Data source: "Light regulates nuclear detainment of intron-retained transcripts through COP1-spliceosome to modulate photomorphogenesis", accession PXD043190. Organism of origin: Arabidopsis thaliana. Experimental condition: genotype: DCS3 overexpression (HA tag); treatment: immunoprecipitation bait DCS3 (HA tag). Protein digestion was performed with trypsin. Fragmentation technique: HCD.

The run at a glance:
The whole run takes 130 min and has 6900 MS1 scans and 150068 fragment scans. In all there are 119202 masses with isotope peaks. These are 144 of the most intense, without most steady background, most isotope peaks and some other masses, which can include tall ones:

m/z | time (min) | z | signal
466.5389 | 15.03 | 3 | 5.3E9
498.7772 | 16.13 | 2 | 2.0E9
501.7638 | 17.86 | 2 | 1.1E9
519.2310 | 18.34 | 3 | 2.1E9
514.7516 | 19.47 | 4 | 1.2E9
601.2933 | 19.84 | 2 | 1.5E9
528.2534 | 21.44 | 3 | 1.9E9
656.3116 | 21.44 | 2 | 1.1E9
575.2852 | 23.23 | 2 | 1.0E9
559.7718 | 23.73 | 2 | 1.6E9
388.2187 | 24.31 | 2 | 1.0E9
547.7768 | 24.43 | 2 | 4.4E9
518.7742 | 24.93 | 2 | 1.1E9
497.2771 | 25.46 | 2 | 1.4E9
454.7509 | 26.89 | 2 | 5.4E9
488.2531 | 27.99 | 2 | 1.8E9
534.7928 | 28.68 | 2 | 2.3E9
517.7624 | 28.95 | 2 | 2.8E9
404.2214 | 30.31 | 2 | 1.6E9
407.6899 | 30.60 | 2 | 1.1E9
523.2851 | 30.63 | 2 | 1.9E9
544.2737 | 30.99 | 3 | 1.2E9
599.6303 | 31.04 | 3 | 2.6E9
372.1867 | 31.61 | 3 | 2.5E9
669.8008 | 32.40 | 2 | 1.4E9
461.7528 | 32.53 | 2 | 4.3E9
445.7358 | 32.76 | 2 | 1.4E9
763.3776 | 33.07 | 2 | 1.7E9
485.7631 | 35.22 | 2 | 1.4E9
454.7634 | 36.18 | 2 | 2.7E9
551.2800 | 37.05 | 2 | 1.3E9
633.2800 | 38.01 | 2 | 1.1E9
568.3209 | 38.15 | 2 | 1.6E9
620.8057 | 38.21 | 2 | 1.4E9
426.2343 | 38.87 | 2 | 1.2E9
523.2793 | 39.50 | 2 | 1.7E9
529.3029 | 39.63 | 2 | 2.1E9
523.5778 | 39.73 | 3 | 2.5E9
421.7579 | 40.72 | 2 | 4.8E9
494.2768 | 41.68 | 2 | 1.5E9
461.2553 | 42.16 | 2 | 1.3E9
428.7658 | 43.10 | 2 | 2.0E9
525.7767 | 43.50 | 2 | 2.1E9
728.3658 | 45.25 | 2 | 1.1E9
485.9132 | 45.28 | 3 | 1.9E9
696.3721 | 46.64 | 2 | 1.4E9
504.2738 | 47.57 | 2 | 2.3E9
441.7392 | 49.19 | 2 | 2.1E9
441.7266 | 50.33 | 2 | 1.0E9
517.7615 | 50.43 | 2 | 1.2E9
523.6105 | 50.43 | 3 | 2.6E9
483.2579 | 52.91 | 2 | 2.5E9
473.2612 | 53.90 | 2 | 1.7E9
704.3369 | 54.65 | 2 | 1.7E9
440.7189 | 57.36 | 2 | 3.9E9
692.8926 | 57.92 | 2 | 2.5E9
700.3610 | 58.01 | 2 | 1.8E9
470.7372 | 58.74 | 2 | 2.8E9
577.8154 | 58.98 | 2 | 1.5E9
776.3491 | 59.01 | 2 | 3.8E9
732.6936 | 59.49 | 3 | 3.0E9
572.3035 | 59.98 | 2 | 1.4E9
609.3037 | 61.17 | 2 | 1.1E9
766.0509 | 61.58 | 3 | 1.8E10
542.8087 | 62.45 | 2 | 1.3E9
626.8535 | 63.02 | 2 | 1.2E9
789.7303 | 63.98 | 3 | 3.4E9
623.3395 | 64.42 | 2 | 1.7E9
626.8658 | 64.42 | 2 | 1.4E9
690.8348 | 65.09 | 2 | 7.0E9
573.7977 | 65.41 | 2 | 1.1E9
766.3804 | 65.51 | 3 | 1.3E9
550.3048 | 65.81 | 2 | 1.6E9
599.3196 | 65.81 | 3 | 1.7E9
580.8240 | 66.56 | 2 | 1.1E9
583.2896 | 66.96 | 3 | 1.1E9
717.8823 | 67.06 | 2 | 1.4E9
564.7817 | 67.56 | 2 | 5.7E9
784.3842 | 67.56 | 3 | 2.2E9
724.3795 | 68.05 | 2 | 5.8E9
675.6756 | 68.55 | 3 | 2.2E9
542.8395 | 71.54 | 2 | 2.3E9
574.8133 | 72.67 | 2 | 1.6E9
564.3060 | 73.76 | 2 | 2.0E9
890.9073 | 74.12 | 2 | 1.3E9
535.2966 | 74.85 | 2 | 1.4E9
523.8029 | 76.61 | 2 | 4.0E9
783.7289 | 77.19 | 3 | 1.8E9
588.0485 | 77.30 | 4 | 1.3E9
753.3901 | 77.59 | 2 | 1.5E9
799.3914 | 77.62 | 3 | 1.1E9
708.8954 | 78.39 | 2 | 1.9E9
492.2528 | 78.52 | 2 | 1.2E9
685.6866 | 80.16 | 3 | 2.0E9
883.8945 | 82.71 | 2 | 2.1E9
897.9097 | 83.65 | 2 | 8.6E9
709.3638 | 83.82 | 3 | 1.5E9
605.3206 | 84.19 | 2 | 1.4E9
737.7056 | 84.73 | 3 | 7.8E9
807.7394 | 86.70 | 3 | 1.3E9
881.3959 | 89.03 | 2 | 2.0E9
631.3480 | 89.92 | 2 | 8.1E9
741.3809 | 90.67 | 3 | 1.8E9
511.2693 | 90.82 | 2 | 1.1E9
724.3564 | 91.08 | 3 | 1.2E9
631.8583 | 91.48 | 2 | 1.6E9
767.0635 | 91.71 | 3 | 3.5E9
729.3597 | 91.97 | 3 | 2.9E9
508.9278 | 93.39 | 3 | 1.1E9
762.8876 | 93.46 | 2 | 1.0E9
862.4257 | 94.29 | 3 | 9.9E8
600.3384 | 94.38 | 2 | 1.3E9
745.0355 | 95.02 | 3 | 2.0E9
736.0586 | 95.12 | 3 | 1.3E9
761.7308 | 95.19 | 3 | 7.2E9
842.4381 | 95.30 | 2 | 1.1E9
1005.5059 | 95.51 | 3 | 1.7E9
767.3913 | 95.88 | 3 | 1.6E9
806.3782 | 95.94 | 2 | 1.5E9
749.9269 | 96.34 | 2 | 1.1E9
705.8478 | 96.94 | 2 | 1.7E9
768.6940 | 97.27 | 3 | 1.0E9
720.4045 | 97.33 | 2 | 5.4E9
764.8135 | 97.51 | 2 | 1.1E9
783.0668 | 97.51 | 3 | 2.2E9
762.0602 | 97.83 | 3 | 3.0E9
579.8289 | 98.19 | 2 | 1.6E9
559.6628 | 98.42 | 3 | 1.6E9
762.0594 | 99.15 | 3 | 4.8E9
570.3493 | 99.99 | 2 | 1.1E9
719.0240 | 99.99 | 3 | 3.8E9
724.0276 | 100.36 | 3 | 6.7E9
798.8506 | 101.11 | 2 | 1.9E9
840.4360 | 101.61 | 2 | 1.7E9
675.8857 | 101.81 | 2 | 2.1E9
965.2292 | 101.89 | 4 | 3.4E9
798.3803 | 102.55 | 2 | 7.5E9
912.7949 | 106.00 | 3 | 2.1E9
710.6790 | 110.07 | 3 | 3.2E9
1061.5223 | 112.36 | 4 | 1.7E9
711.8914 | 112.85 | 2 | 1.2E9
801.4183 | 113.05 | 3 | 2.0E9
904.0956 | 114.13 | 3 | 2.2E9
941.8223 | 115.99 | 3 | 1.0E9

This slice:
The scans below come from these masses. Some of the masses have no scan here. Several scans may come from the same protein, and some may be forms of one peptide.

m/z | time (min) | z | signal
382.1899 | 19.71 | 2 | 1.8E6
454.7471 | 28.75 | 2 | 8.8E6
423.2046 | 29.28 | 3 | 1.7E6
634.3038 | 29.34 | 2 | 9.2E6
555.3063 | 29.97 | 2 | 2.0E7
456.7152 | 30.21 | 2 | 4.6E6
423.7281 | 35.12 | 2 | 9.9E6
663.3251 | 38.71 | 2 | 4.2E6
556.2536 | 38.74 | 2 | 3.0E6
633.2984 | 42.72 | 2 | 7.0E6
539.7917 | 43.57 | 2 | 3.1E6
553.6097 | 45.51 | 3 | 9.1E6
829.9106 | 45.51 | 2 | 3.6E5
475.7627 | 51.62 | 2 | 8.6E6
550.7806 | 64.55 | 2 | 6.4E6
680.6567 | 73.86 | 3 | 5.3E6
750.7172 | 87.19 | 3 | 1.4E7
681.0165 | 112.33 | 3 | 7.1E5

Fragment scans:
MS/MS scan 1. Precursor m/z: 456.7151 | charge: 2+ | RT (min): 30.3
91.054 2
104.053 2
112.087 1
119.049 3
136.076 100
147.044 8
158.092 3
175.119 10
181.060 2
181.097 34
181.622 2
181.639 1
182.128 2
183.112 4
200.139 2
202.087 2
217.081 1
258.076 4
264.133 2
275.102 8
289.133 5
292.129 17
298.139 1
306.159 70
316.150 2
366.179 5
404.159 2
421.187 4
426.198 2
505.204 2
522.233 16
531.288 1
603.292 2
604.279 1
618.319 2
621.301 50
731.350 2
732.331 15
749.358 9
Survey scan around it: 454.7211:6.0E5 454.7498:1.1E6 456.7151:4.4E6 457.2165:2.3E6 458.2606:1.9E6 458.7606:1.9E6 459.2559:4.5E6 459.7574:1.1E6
What each peak is: 104.053 imm. M; 112.087 imm. R-NH3; 136.076 imm. Y; 158.092 y1-NH3; 175.119 y1; 217.081 internal-TD; 264.133 a2; 275.102 b2-NH3; 289.133 y2-NH3; 292.129 b2; 298.139 internal-VTD-H2O; 306.159 y2; 316.150 internal-VTD; 366.179 y6-H2O++; 404.159 y3-NH3; 421.187 y3; 505.204 y4-NH3; 522.233 y4; 603.292 y5-H2O; 604.279 y5-NH3; 621.301 y5; 731.350 y6-H2O; 732.331 y6-NH3; 749.358 y6
Putative peptide: YQVTDMR
Posterior probability: 99%
Source protein: U4/U6 small nuclear ribonucleoprotein Prp31 homolog (PRP31, Q8RXN6)

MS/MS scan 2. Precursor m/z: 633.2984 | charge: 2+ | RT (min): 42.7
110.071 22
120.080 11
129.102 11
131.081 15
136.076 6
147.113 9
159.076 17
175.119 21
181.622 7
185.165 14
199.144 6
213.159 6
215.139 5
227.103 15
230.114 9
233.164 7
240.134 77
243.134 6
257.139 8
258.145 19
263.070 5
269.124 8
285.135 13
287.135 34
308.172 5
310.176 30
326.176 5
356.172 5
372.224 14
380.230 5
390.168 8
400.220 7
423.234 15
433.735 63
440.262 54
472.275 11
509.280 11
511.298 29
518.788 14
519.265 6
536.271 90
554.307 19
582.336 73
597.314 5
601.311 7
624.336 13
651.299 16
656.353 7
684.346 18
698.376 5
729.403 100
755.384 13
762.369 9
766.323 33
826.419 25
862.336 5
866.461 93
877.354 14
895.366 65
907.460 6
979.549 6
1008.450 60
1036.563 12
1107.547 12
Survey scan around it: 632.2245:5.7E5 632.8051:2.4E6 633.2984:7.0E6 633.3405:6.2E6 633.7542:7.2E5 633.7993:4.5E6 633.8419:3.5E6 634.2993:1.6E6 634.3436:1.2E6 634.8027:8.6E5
What each peak is: 129.102 y1-H2O; 131.081 a2; 136.076 imm. Y; 147.113 y1; 159.076 b2; 240.134 b3-H2O; 258.145 b3; 310.176 y2; 390.168 internal-PEY; 536.271 y4; 651.299 y5; 766.323 y6; 877.354 y7-H2O; 895.366 y7; 1008.450 y8
Putative peptide: GTVLEDDPEYK
Posterior probability: 99%
Source protein: U4/U6 small nuclear ribonucleoprotein Prp31 homolog (PRP31, Q8RXN6)

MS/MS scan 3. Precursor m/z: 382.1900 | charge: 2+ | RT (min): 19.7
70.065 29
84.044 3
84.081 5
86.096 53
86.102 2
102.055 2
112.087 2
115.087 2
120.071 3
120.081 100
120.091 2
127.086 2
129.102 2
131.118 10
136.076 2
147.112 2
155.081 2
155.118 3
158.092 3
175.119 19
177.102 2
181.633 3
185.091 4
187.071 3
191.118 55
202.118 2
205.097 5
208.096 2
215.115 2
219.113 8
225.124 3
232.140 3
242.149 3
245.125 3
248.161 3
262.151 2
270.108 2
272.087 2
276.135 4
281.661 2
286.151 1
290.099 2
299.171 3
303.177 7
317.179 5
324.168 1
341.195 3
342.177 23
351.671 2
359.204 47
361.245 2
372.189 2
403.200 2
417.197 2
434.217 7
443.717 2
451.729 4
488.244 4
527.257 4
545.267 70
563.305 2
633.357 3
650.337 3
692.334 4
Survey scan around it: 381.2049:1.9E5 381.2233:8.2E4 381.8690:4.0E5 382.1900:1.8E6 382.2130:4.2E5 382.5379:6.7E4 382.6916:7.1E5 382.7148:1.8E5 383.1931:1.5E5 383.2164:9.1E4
What each peak is: 70.065 imm. P; 84.044 imm. E-H2O; 102.055 imm. E; 112.087 imm. R-NH3; 120.081 imm. F; 158.092 y1-NH3; 175.119 y1; 177.102 internal-FG-CO; 185.091 internal-PS; 187.071 internal-GE; 191.118 a2; 205.097 internal-FG; 219.113 b2; 245.125 y2-NH3; 262.151 y2; 276.135 b3; 341.195 y3-H2O; 342.177 y3-NH3; 359.204 y3; 488.244 y4; 527.257 y5-H2O; 545.267 y5; 692.334 y6
Putative peptide: AFGEPSR
Posterior probability: 70%

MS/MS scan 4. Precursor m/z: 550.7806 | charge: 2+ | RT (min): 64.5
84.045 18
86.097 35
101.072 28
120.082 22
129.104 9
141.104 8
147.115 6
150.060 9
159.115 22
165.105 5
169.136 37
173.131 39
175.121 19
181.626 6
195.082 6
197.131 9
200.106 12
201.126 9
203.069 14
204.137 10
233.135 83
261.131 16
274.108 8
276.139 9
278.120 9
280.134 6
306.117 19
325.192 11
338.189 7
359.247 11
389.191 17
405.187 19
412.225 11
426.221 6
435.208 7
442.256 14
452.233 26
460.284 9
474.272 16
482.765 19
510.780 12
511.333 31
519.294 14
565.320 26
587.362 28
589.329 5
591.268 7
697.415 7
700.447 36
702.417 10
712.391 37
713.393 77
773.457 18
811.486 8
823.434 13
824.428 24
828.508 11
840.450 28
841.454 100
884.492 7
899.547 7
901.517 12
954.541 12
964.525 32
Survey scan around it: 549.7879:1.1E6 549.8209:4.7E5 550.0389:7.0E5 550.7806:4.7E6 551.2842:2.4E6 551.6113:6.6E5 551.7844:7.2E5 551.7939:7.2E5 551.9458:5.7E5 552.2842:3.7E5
What each peak is: 84.045 imm. Q-NH3; 86.097 imm. L/I; 101.072 imm. Q; 120.082 imm. F; 175.121 y1; 197.131 b2-CH4SO; 233.135 a2; 261.131 b2; 325.192 b3-CH4SO; 338.189 y2; 389.191 b3; 435.208 y3-NH3; 452.233 y3; 565.320 y4; 712.391 y5; 840.450 y6
Putative peptide: M[+15.9949]LQFINYR
Posterior probability: 99%
Source protein: Small nuclear ribonucleoprotein-associated protein (At4g20440, A0A384KCA8)

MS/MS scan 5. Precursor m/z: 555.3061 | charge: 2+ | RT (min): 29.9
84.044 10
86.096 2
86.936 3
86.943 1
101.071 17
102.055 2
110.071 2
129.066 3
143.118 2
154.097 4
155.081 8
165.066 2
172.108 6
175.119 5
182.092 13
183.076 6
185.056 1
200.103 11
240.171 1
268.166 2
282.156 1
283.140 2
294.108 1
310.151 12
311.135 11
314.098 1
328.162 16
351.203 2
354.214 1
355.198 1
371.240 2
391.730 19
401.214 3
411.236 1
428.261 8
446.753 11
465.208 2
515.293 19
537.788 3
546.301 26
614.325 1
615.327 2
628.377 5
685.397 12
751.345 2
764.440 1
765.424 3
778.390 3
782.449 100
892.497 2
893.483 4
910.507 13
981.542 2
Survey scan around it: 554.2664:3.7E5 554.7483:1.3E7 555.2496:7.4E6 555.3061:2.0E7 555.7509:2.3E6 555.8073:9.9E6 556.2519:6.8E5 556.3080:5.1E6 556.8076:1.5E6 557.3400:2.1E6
What each peak is: 84.044 imm. Q-NH3; 86.096 imm. L/I; 101.071 a1; 155.081 internal-PG; 172.108 a2; 175.119 y1; 182.092 b2-H2O; 183.076 b2-NH3; 200.103 b2; 268.166 internal-PGL; 283.140 internal-QPG; 310.151 b3-H2O; 311.135 b3-NH3; 328.162 b3; 354.214 y3-NH3; 355.198 internal-PGLS; 371.240 y3; 391.730 y8++; 411.236 y4-NH3; 428.261 y4; 446.753 y9-H2O++; 465.208 b5-NH3; 515.293 y5; 546.301 prec-H2O++; 628.377 y6; 685.397 y7; 764.440 y8-H2O; 765.424 y8-NH3; 782.449 y8; 892.497 y9-H2O; 893.483 y9-NH3; 910.507 y9; 981.542 y10
Putative peptide: QAQPGLSGPVR
Posterior probability: 99%
Source protein: Small nuclear ribonucleoprotein-associated protein (At4g20440, A0A384KCA8)

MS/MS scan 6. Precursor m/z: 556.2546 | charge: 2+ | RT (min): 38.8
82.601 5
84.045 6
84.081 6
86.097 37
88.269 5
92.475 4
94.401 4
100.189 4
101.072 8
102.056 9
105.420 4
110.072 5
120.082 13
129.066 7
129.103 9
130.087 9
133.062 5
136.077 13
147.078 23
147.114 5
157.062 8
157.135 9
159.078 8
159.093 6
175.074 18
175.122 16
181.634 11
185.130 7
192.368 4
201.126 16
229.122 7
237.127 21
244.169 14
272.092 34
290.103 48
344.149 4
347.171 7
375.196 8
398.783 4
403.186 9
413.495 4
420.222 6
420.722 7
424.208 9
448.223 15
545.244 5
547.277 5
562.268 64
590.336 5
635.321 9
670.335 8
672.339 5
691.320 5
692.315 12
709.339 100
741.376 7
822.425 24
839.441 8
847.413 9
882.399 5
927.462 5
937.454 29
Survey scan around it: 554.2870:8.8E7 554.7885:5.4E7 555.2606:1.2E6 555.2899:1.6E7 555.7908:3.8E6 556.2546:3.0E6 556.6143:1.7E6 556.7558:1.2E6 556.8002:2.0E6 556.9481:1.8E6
What each peak is: 86.097 imm. L/I; 120.082 imm. F; 147.078 a2; 157.062 b2-H2O; 159.078 internal-TG; 175.074 b2; 175.122 y1; 201.126 internal-DL-CO; 229.122 internal-DL; 272.092 b3-H2O; 290.103 b3; 347.171 y3; 375.196 a4; 403.186 b4; 448.223 y4; 545.244 y5-NH3; 562.268 y5; 692.315 y6-NH3; 709.339 y6; 822.425 y7; 937.454 y8
Putative peptide: SSDLFNTGDR
Posterior probability: 99%
Source protein: Serine carboxypeptidase-like 25 (SCPL25, Q8L9Y0)

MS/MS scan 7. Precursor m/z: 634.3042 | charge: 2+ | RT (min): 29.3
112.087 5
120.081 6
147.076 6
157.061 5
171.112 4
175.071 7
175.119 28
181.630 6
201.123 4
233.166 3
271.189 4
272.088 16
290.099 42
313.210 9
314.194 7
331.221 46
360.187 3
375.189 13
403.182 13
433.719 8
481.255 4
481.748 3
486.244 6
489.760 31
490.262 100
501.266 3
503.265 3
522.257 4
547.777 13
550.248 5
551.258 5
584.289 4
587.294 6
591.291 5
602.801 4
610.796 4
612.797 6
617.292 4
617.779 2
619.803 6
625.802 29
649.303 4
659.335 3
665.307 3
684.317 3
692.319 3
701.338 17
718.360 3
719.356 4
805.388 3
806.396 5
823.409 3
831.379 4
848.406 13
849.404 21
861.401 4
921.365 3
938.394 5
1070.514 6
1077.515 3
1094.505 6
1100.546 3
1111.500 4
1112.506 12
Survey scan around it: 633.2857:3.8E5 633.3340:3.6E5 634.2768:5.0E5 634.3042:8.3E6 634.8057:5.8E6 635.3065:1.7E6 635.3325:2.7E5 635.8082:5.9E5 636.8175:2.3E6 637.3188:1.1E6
Against scan 6, the neutral mass is about 156.10 Da heavier. Recurring here: scan 6's b2, b3, b4 and y1. Moved by the same mass: that scan's y3 to 503.265 (y4 here), y5 to 718.360 (y6 here).
What each peak is: 112.087 imm. R-NH3; 120.081 imm. F; 147.076 a2; 157.061 b2-H2O; 175.071 b2; 175.119 y1; 272.088 b3-H2O; 290.099 b3; 313.210 y2-H2O; 314.194 y2-NH3; 331.221 y2; 375.189 a4; 403.182 b4; 486.244 y4-NH3; 489.760 y8++; 503.265 y4; 522.257 a5; 550.248 b5; 587.294 y5-NH3; 701.338 y6-NH3; 718.360 y6; 848.406 y7-NH3
Putative peptide: SSDLFNTGDRR
Posterior probability: 99%
Source protein: Serine carboxypeptidase-like 25 (SCPL25, Q8L9Y0)

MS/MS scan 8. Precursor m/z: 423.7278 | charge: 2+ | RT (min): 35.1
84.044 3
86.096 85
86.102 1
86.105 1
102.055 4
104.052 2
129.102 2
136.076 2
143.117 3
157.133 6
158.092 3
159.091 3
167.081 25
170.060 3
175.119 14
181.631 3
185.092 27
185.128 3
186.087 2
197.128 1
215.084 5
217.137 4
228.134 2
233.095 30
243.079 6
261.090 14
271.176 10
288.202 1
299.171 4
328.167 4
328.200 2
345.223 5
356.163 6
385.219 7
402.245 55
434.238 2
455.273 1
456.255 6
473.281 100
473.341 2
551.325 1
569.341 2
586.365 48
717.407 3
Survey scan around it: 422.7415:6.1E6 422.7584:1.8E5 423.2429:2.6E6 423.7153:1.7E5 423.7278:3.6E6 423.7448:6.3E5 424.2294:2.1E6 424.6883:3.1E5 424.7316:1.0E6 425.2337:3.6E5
What each peak is: 84.044 imm. E-H2O; 86.096 imm. L/I; 102.055 a1; 104.052 imm. M; 157.133 internal-IA-CO; 158.092 y1-NH3; 175.119 y1; 185.128 internal-IA; 186.087 internal-AGG; 228.134 internal-GGI; 233.095 a2; 243.079 b2-H2O; 261.090 b2; 271.176 y2-NH3; 288.202 y2; 299.171 internal-IAGG; 328.200 y3-NH3; 345.223 y3; 356.163 b3-H2O; 385.219 y4-NH3; 402.245 y4; 456.255 y5-NH3; 473.281 y5; 569.341 y6-NH3; 586.365 y6; 717.407 y7
Putative peptide: EMIAGGIR
Posterior probability: 99%
Source protein: Serine carboxypeptidase-like 25 (SCPL25, Q8L9Y0)

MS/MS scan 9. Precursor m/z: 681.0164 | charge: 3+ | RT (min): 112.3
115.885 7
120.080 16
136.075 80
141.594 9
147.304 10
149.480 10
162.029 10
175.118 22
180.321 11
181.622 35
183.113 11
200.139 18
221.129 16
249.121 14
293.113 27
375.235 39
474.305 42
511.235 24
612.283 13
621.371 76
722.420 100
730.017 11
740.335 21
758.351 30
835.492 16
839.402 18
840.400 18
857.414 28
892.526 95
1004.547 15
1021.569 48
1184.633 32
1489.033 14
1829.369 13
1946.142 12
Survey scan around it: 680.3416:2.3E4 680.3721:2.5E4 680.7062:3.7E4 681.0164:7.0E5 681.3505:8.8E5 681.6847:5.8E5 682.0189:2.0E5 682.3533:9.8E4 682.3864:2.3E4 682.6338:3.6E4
What each peak is: 120.080 imm. F; 136.075 imm. Y; 175.118 y1; 200.139 a2; 293.113 internal-YE; 375.235 y3; 474.305 y4; 511.235 b5-NH3; 612.283 b6-NH3; 621.371 y5; 722.420 y6; 740.335 b7-H2O; 758.351 b7; 839.402 b8-H2O; 840.400 b8-H2O iso1; 857.414 b8; 892.526 y8; 1004.547 y9-NH3; 1021.569 y9; 1184.633 y10
Putative peptide: QVGGWTEVYEGLTFVTVR
Posterior probability: 99%
Source protein: Serine carboxypeptidase-like 25 (SCPL25, Q8L9Y0)

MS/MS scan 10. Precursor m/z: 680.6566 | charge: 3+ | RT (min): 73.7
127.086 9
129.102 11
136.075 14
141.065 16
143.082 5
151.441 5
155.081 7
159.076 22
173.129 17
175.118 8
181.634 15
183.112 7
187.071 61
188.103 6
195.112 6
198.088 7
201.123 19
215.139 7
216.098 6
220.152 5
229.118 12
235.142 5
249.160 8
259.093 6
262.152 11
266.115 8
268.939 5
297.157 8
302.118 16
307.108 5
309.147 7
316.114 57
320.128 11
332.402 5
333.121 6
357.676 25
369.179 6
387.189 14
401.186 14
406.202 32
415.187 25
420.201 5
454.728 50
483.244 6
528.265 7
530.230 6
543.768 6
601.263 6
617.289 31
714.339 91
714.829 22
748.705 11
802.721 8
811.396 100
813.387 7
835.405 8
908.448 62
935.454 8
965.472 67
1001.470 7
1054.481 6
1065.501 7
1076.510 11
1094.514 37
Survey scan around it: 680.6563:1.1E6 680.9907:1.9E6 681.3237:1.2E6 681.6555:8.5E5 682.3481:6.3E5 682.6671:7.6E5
What each peak is: 127.086 internal-GP-CO; 155.081 internal-GP; 159.076 a2; 173.129 internal-IS-CO; 175.118 y1; 183.112 internal-IS-H2O; 187.071 b2; 195.112 internal-PP; 201.123 internal-IS; 229.118 internal-EV; 259.093 internal-EE; 262.152 y2; 302.118 internal-SMT-H2O; 309.147 y5++; 316.114 b3; 320.128 internal-SMT; 357.676 y6++; 387.189 a4; 406.202 y7++; 415.187 b4; 454.728 y8++; 483.244 y9++; 528.265 b5; 617.289 y5; 714.339 y6; 811.396 y7; 813.387 y15++; 908.448 y8; 965.472 y9; 1076.510 y10-H2O; 1094.514 y10
Putative peptide: GEEVISMTVEGPPPPEESR
Posterior probability: 99%
Source protein: Small nuclear ribonucleoprotein-associated protein (At4g20440, A0A384KCA8)

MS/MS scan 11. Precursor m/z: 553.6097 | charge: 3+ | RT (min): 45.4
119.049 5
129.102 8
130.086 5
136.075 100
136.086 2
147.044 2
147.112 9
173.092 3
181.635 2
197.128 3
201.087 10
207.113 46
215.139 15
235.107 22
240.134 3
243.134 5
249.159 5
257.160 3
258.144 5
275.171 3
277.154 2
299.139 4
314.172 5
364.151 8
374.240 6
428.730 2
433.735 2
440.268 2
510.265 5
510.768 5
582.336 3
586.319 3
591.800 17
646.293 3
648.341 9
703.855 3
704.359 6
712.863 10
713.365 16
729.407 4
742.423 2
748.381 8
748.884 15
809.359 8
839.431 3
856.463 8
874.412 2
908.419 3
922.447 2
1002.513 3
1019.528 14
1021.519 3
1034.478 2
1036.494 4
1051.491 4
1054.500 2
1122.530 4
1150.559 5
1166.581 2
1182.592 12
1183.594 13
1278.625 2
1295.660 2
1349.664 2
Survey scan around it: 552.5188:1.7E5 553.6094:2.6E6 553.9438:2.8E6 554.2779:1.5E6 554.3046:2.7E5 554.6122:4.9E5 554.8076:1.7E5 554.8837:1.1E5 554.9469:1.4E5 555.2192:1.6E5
What each peak is: 129.102 y1-H2O; 130.086 y1-NH3; 136.075 imm. Y; 147.112 y1; 173.092 internal-AE-CO; 201.087 internal-AE; 207.113 a2; 215.139 internal-EI-CO; 235.107 b2; 243.134 internal-EI; 249.159 internal-IY-CO; 257.160 y2-H2O; 258.144 y2-NH3; 275.171 y2; 277.154 internal-IY; 314.172 internal-AEI; 364.151 b3; 374.240 y3; 510.265 y8++; 510.768 y8++ iso1; 586.319 y5; 591.800 y9++; 648.341 y10++; 703.855 y11-H2O++; 712.863 y11++; 713.365 y11++ iso1; 742.423 y6; 748.381 y12++; 839.431 y7-NH3; 856.463 y7; 1019.528 y8; 1182.592 y9; 1183.594 y9 iso1
Putative peptide: YAEIYYNRPDVQK
Posterior probability: 99%
Source protein: Serine carboxypeptidase-like 25 (SCPL25, Q8L9Y0)

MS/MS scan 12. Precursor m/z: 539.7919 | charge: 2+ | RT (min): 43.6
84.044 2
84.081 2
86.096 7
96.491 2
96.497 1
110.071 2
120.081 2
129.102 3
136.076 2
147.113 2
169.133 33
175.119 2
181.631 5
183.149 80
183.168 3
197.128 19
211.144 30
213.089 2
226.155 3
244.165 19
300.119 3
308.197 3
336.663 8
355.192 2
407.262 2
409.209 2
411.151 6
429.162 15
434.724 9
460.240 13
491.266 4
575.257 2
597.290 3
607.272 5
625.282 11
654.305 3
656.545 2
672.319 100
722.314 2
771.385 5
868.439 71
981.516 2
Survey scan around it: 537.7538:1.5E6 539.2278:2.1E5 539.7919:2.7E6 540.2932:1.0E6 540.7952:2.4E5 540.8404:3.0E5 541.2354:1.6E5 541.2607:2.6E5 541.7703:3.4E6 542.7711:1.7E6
What each peak is: 84.044 imm. E-H2O; 84.081 imm. K-NH3; 86.096 imm. L/I; 129.102 y1-H2O; 147.113 y1; 169.133 internal-PV-CO; 183.149 a2; 197.128 internal-PV; 211.144 b2; 213.089 internal-PD; 226.155 y2-H2O; 244.165 y2; 300.119 internal-PDS; 308.197 b3; 336.663 y6++; 407.262 b4; 409.209 internal-PVPD; 429.162 internal-PDSE; 434.724 y8++; 460.240 y4; 491.266 y9++; 625.282 internal-PVPDSE; 654.305 y6-H2O; 672.319 y6; 771.385 y7; 868.439 y8; 981.516 y9
Putative peptide: PLPVPDSEPK
Posterior probability: 99%
Source protein: U4/U6 small nuclear ribonucleoprotein Prp31 homolog (PRP31, Q8RXN6)

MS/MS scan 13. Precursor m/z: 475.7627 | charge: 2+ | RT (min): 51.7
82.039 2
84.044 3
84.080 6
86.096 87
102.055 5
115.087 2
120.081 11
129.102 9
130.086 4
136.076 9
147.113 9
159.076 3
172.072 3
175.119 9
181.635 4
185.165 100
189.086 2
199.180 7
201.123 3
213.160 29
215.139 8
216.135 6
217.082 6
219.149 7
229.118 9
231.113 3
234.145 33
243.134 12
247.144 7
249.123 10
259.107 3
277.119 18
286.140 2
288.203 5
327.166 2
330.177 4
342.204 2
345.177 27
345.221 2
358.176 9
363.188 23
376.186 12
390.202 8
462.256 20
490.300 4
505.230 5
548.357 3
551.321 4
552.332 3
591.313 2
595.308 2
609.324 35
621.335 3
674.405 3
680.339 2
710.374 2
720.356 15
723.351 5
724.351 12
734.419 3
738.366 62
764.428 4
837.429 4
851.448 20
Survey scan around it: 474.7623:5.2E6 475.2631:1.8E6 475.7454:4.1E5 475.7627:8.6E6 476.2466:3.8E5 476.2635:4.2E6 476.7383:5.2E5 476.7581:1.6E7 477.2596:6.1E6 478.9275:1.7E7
What each peak is: 84.044 imm. E-H2O; 84.080 imm. K-NH3; 86.096 imm. L/I; 102.055 imm. E; 120.081 imm. F; 129.102 y1-H2O; 130.086 y1-NH3; 147.113 y1; 185.165 a2; 189.086 internal-ES-CO; 201.123 internal-VE-CO; 213.160 b2; 215.139 internal-LE-CO; 216.135 y2-H2O; 217.082 internal-ES; 219.149 internal-FV-CO; 229.118 internal-VE; 234.145 y2; 243.134 internal-LE; 247.144 internal-FV; 249.123 internal-EF-CO; 259.107 internal-EF-H2O; 277.119 internal-EF; 342.204 b3; 345.177 y3-H2O; 358.176 internal-EFV-H2O; 363.188 y3; 376.186 internal-EFV; 390.202 internal-LEF; 462.256 y4; 505.230 internal-EFVE; 591.313 y5-H2O; 609.324 y5; 720.356 y6-H2O; 738.366 y6; 851.448 y7
Putative peptide: VLEFVESK
Posterior probability: 99%
Source protein: U4/U6 small nuclear ribonucleoprotein Prp31 homolog (PRP31, Q8RXN6)

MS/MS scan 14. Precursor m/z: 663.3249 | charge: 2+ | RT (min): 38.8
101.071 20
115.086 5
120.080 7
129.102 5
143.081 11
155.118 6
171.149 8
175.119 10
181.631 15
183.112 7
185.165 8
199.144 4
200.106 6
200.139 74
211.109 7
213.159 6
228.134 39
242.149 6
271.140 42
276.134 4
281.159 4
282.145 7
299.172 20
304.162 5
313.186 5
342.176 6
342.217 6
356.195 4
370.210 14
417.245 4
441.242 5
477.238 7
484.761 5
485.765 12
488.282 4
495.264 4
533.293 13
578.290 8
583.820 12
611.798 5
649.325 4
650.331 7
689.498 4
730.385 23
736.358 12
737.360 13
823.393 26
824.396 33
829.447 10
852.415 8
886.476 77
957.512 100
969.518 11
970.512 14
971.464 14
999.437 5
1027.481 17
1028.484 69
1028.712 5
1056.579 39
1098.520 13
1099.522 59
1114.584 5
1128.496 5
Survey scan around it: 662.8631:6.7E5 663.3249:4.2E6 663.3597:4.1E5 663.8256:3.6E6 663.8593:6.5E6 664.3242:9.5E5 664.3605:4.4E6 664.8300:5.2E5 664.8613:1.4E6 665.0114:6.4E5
What each peak is: 101.071 imm. Q; 120.080 imm. F; 175.119 y1; 200.139 a2; 211.109 b2-NH3; 228.134 b2; 242.149 internal-LAG; 276.134 internal-AGF; 281.159 b3-H2O; 282.145 b3-NH3; 299.172 b3; 356.195 b4; 477.238 y4; 578.290 y5; 649.325 y6; 736.358 y7; 823.393 y8; 1027.481 y10; 1098.520 y11
Putative peptide: NLAGFSSATSQSR
Posterior probability: 99%
Source protein: U4/U6 small nuclear ribonucleoprotein Prp31 homolog (PRP31, Q8RXN6)

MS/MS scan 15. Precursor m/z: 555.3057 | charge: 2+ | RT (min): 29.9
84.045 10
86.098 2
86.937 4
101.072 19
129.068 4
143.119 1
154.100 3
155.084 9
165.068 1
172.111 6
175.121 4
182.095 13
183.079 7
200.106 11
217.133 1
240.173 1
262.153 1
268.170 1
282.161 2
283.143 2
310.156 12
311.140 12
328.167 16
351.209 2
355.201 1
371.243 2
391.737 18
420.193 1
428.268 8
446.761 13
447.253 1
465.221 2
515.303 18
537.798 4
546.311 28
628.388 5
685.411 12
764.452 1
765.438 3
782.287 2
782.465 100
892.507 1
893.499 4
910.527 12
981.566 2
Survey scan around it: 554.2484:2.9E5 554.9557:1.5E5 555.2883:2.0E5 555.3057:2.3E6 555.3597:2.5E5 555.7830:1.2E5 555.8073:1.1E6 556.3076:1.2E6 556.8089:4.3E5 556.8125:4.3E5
The same precursor as scan 5 and at about the same time. Shared peaks include that scan's y3, y4, y5, y6, y7, y8, y8++ and y9.
What each peak is: 84.045 imm. Q-NH3; 86.098 imm. L/I; 101.072 a1; 155.084 internal-PG; 172.111 a2; 175.121 y1; 182.095 b2-H2O; 183.079 b2-NH3; 200.106 b2; 268.170 internal-PGL; 283.143 internal-QPG; 310.156 b3-H2O; 311.140 b3-NH3; 328.167 b3; 355.201 internal-PGLS; 371.243 y3; 391.737 y8++; 428.268 y4; 446.761 y9-H2O++; 447.253 y9-NH3++; 465.221 b5-NH3; 515.303 y5; 546.311 prec-H2O++; 628.388 y6; 685.411 y7; 764.452 y8-H2O; 765.438 y8-NH3; 782.465 y8; 892.507 y9-H2O; 893.499 y9-NH3; 910.527 y9; 981.566 y10
Putative peptide: QAQPGLSGPVR
Posterior probability: 99%
Source protein: Small nuclear ribonucleoprotein-associated protein (At4g20440, A0A384KCA8)

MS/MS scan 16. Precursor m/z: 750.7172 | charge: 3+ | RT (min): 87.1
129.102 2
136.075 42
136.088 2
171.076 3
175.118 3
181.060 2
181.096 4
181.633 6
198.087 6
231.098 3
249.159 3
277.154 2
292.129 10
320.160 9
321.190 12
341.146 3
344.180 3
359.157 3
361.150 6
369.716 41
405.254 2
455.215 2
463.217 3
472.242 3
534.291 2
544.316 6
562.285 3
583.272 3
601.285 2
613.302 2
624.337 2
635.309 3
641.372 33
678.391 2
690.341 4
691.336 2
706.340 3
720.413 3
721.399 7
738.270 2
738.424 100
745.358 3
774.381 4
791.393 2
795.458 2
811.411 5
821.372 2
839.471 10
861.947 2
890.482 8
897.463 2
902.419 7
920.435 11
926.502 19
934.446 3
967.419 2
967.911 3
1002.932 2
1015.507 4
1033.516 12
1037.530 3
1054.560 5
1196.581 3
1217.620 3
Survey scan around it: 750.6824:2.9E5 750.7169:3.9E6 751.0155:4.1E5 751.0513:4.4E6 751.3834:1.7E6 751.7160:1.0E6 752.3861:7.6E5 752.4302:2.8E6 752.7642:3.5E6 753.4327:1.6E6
What each peak is: 129.102 a2; 136.075 imm. Y; 175.118 y1; 231.098 internal-TE; 249.159 internal-YL-CO; 277.154 internal-YL; 292.129 internal-YQ; 320.160 b3; 321.190 y6++; 341.146 internal-EQT-H2O; 344.180 internal-TEI; 359.157 internal-EQT; 369.716 y7++; 463.217 internal-GYLE; 472.242 internal-LEQT; 534.291 a5; 544.316 y5; 562.285 b5; 641.372 y6; 690.341 b6; 721.399 y7-NH3; 738.424 y7; 791.393 b7; 839.471 y8; 902.419 b8-H2O; 920.435 b8; 926.502 y9; 1015.507 b9-H2O; 1033.516 b9; 1037.530 y10-NH3; 1054.560 y10; 1196.581 b10; 1217.620 y11
Putative peptide: VGYLEQTEIYQSTPPGLQAR
Posterior probability: 99%
Source protein: U4/U6 small nuclear ribonucleoprotein Prp31 homolog (PRP31, Q8RXN6)

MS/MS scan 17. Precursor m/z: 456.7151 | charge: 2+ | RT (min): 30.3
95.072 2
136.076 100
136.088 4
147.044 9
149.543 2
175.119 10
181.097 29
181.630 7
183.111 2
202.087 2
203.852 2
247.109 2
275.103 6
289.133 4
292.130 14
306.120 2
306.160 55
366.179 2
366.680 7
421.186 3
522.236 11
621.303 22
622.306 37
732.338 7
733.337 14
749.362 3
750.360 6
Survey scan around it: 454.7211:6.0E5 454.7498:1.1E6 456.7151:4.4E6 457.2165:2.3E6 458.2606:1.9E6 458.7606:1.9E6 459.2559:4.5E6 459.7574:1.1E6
Same precursor as scan 1 and at about the same time. Recurring here: that scan's b2, y1, y2, y3, y4, y5 and y6.
What each peak is: 136.076 imm. Y; 175.119 y1; 275.103 b2-NH3; 289.133 y2-NH3; 292.130 b2; 306.160 y2; 366.179 y6-H2O++; 421.186 y3; 522.236 y4; 621.303 y5; 732.338 y6-NH3; 749.362 y6
Putative peptide: YQVTDMR
Posterior probability: 99%
Source protein: U4/U6 small nuclear ribonucleoprotein Prp31 homolog (PRP31, Q8RXN6)

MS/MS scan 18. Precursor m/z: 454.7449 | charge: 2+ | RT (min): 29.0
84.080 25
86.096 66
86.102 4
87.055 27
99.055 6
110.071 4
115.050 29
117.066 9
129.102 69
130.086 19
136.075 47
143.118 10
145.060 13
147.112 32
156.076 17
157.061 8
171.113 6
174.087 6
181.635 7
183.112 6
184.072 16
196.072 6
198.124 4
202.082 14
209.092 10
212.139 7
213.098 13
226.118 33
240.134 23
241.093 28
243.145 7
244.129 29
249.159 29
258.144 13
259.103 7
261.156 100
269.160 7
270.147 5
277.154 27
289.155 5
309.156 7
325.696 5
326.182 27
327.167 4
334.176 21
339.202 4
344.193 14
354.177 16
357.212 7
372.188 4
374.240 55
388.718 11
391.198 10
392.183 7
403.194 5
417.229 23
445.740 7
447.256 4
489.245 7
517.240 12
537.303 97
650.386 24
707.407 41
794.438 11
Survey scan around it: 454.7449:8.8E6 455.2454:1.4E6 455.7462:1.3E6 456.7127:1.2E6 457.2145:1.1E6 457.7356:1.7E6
What each peak is: 84.080 imm. K-NH3; 86.096 imm. L/I; 87.055 a2; 115.050 b2; 117.066 internal-GS-CO; 129.102 y1-H2O; 130.086 y1-NH3; 136.075 imm. Y; 143.118 internal-GL-CO; 145.060 internal-GS; 147.112 y1; 171.113 internal-GL; 174.087 a3; 184.072 b3-H2O; 202.082 b3; 240.134 internal-SGL-H2O; 241.093 b4-H2O; 243.145 y2-H2O; 244.129 y2-NH3; 249.159 internal-LY-CO; 258.144 internal-SGL; 259.103 b4; 261.156 y2; 277.154 internal-LY; 325.696 y5++; 334.176 internal-GLY; 344.193 a5; 354.177 b5-H2O; 357.212 y3-NH3; 372.188 b5; 374.240 y3; 388.718 y7-H2O++; 391.198 internal-YLN; 417.229 y8-H2O++; 445.740 prec-H2O++; 447.256 internal-GLYL; 517.240 b6-H2O; 537.303 y4; 650.386 y5; 707.407 y6; 794.438 y7
Putative peptide: GGSGLYLNK
Posterior probability: 99%
Source protein: Serine carboxypeptidase-like 25 (SCPL25, Q8L9Y0)

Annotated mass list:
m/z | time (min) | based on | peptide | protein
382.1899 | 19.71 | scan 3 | AFGEPSR (uncertain) | -
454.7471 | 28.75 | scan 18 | GGSGLYLNK | SCPL25
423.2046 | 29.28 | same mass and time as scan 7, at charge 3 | SSDLFNTGDRR | SCPL25
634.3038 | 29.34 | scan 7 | SSDLFNTGDRR | SCPL25
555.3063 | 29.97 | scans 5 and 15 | QAQPGLSGPVR | Small nuclear ribonucleoprotein-associated protein (A0A384KCA8)
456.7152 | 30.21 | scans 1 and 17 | YQVTDMR | PRP31
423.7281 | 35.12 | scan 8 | EMIAGGIR | SCPL25
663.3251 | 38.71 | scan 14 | NLAGFSSATSQSR | PRP31
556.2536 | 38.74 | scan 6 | SSDLFNTGDR | SCPL25
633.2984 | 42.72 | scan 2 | GTVLEDDPEYK | PRP31
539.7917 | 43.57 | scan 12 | PLPVPDSEPK | PRP31
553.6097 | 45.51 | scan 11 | YAEIYYNRPDVQK | SCPL25
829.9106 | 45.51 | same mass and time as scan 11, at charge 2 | YAEIYYNRPDVQK | SCPL25
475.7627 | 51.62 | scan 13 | VLEFVESK | PRP31
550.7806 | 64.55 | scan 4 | M[+15.9949]LQFINYR | Small nuclear ribonucleoprotein-associated protein (A0A384KCA8)
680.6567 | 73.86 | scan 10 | GEEVISMTVEGPPPPEESR | Small nuclear ribonucleoprotein-associated protein (A0A384KCA8)
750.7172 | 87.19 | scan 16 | VGYLEQTEIYQSTPPGLQAR | PRP31
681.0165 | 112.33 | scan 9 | QVGGWTEVYEGLTFVTVR | SCPL25

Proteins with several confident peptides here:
- Scans 1, 2, 12, 13, 14, 16 and 17: 6 peptides of U4/U6 small nuclear ribonucleoprotein Prp31 homolog (PRP31, Q8RXN6). These scans cover residues 84-94, 205-212, 259-291, 343-352 and 367-373 of its 485 residues.
- Scans 4, 5, 10 and 15: 3 peptides of Small nuclear ribonucleoprotein-associated protein (At4g20440, A0A384KCA8). These scans cover residues 9-16, 76-94 and 123-133 of its 257 residues.
- Scans 6, 7, 8, 9, 11 and 18: 6 peptides of Serine carboxypeptidase-like 25 (SCPL25, Q8L9Y0). These scans cover residues 111-119, 145-155, 330-342, 379-386 and 426-443 of its 473 residues.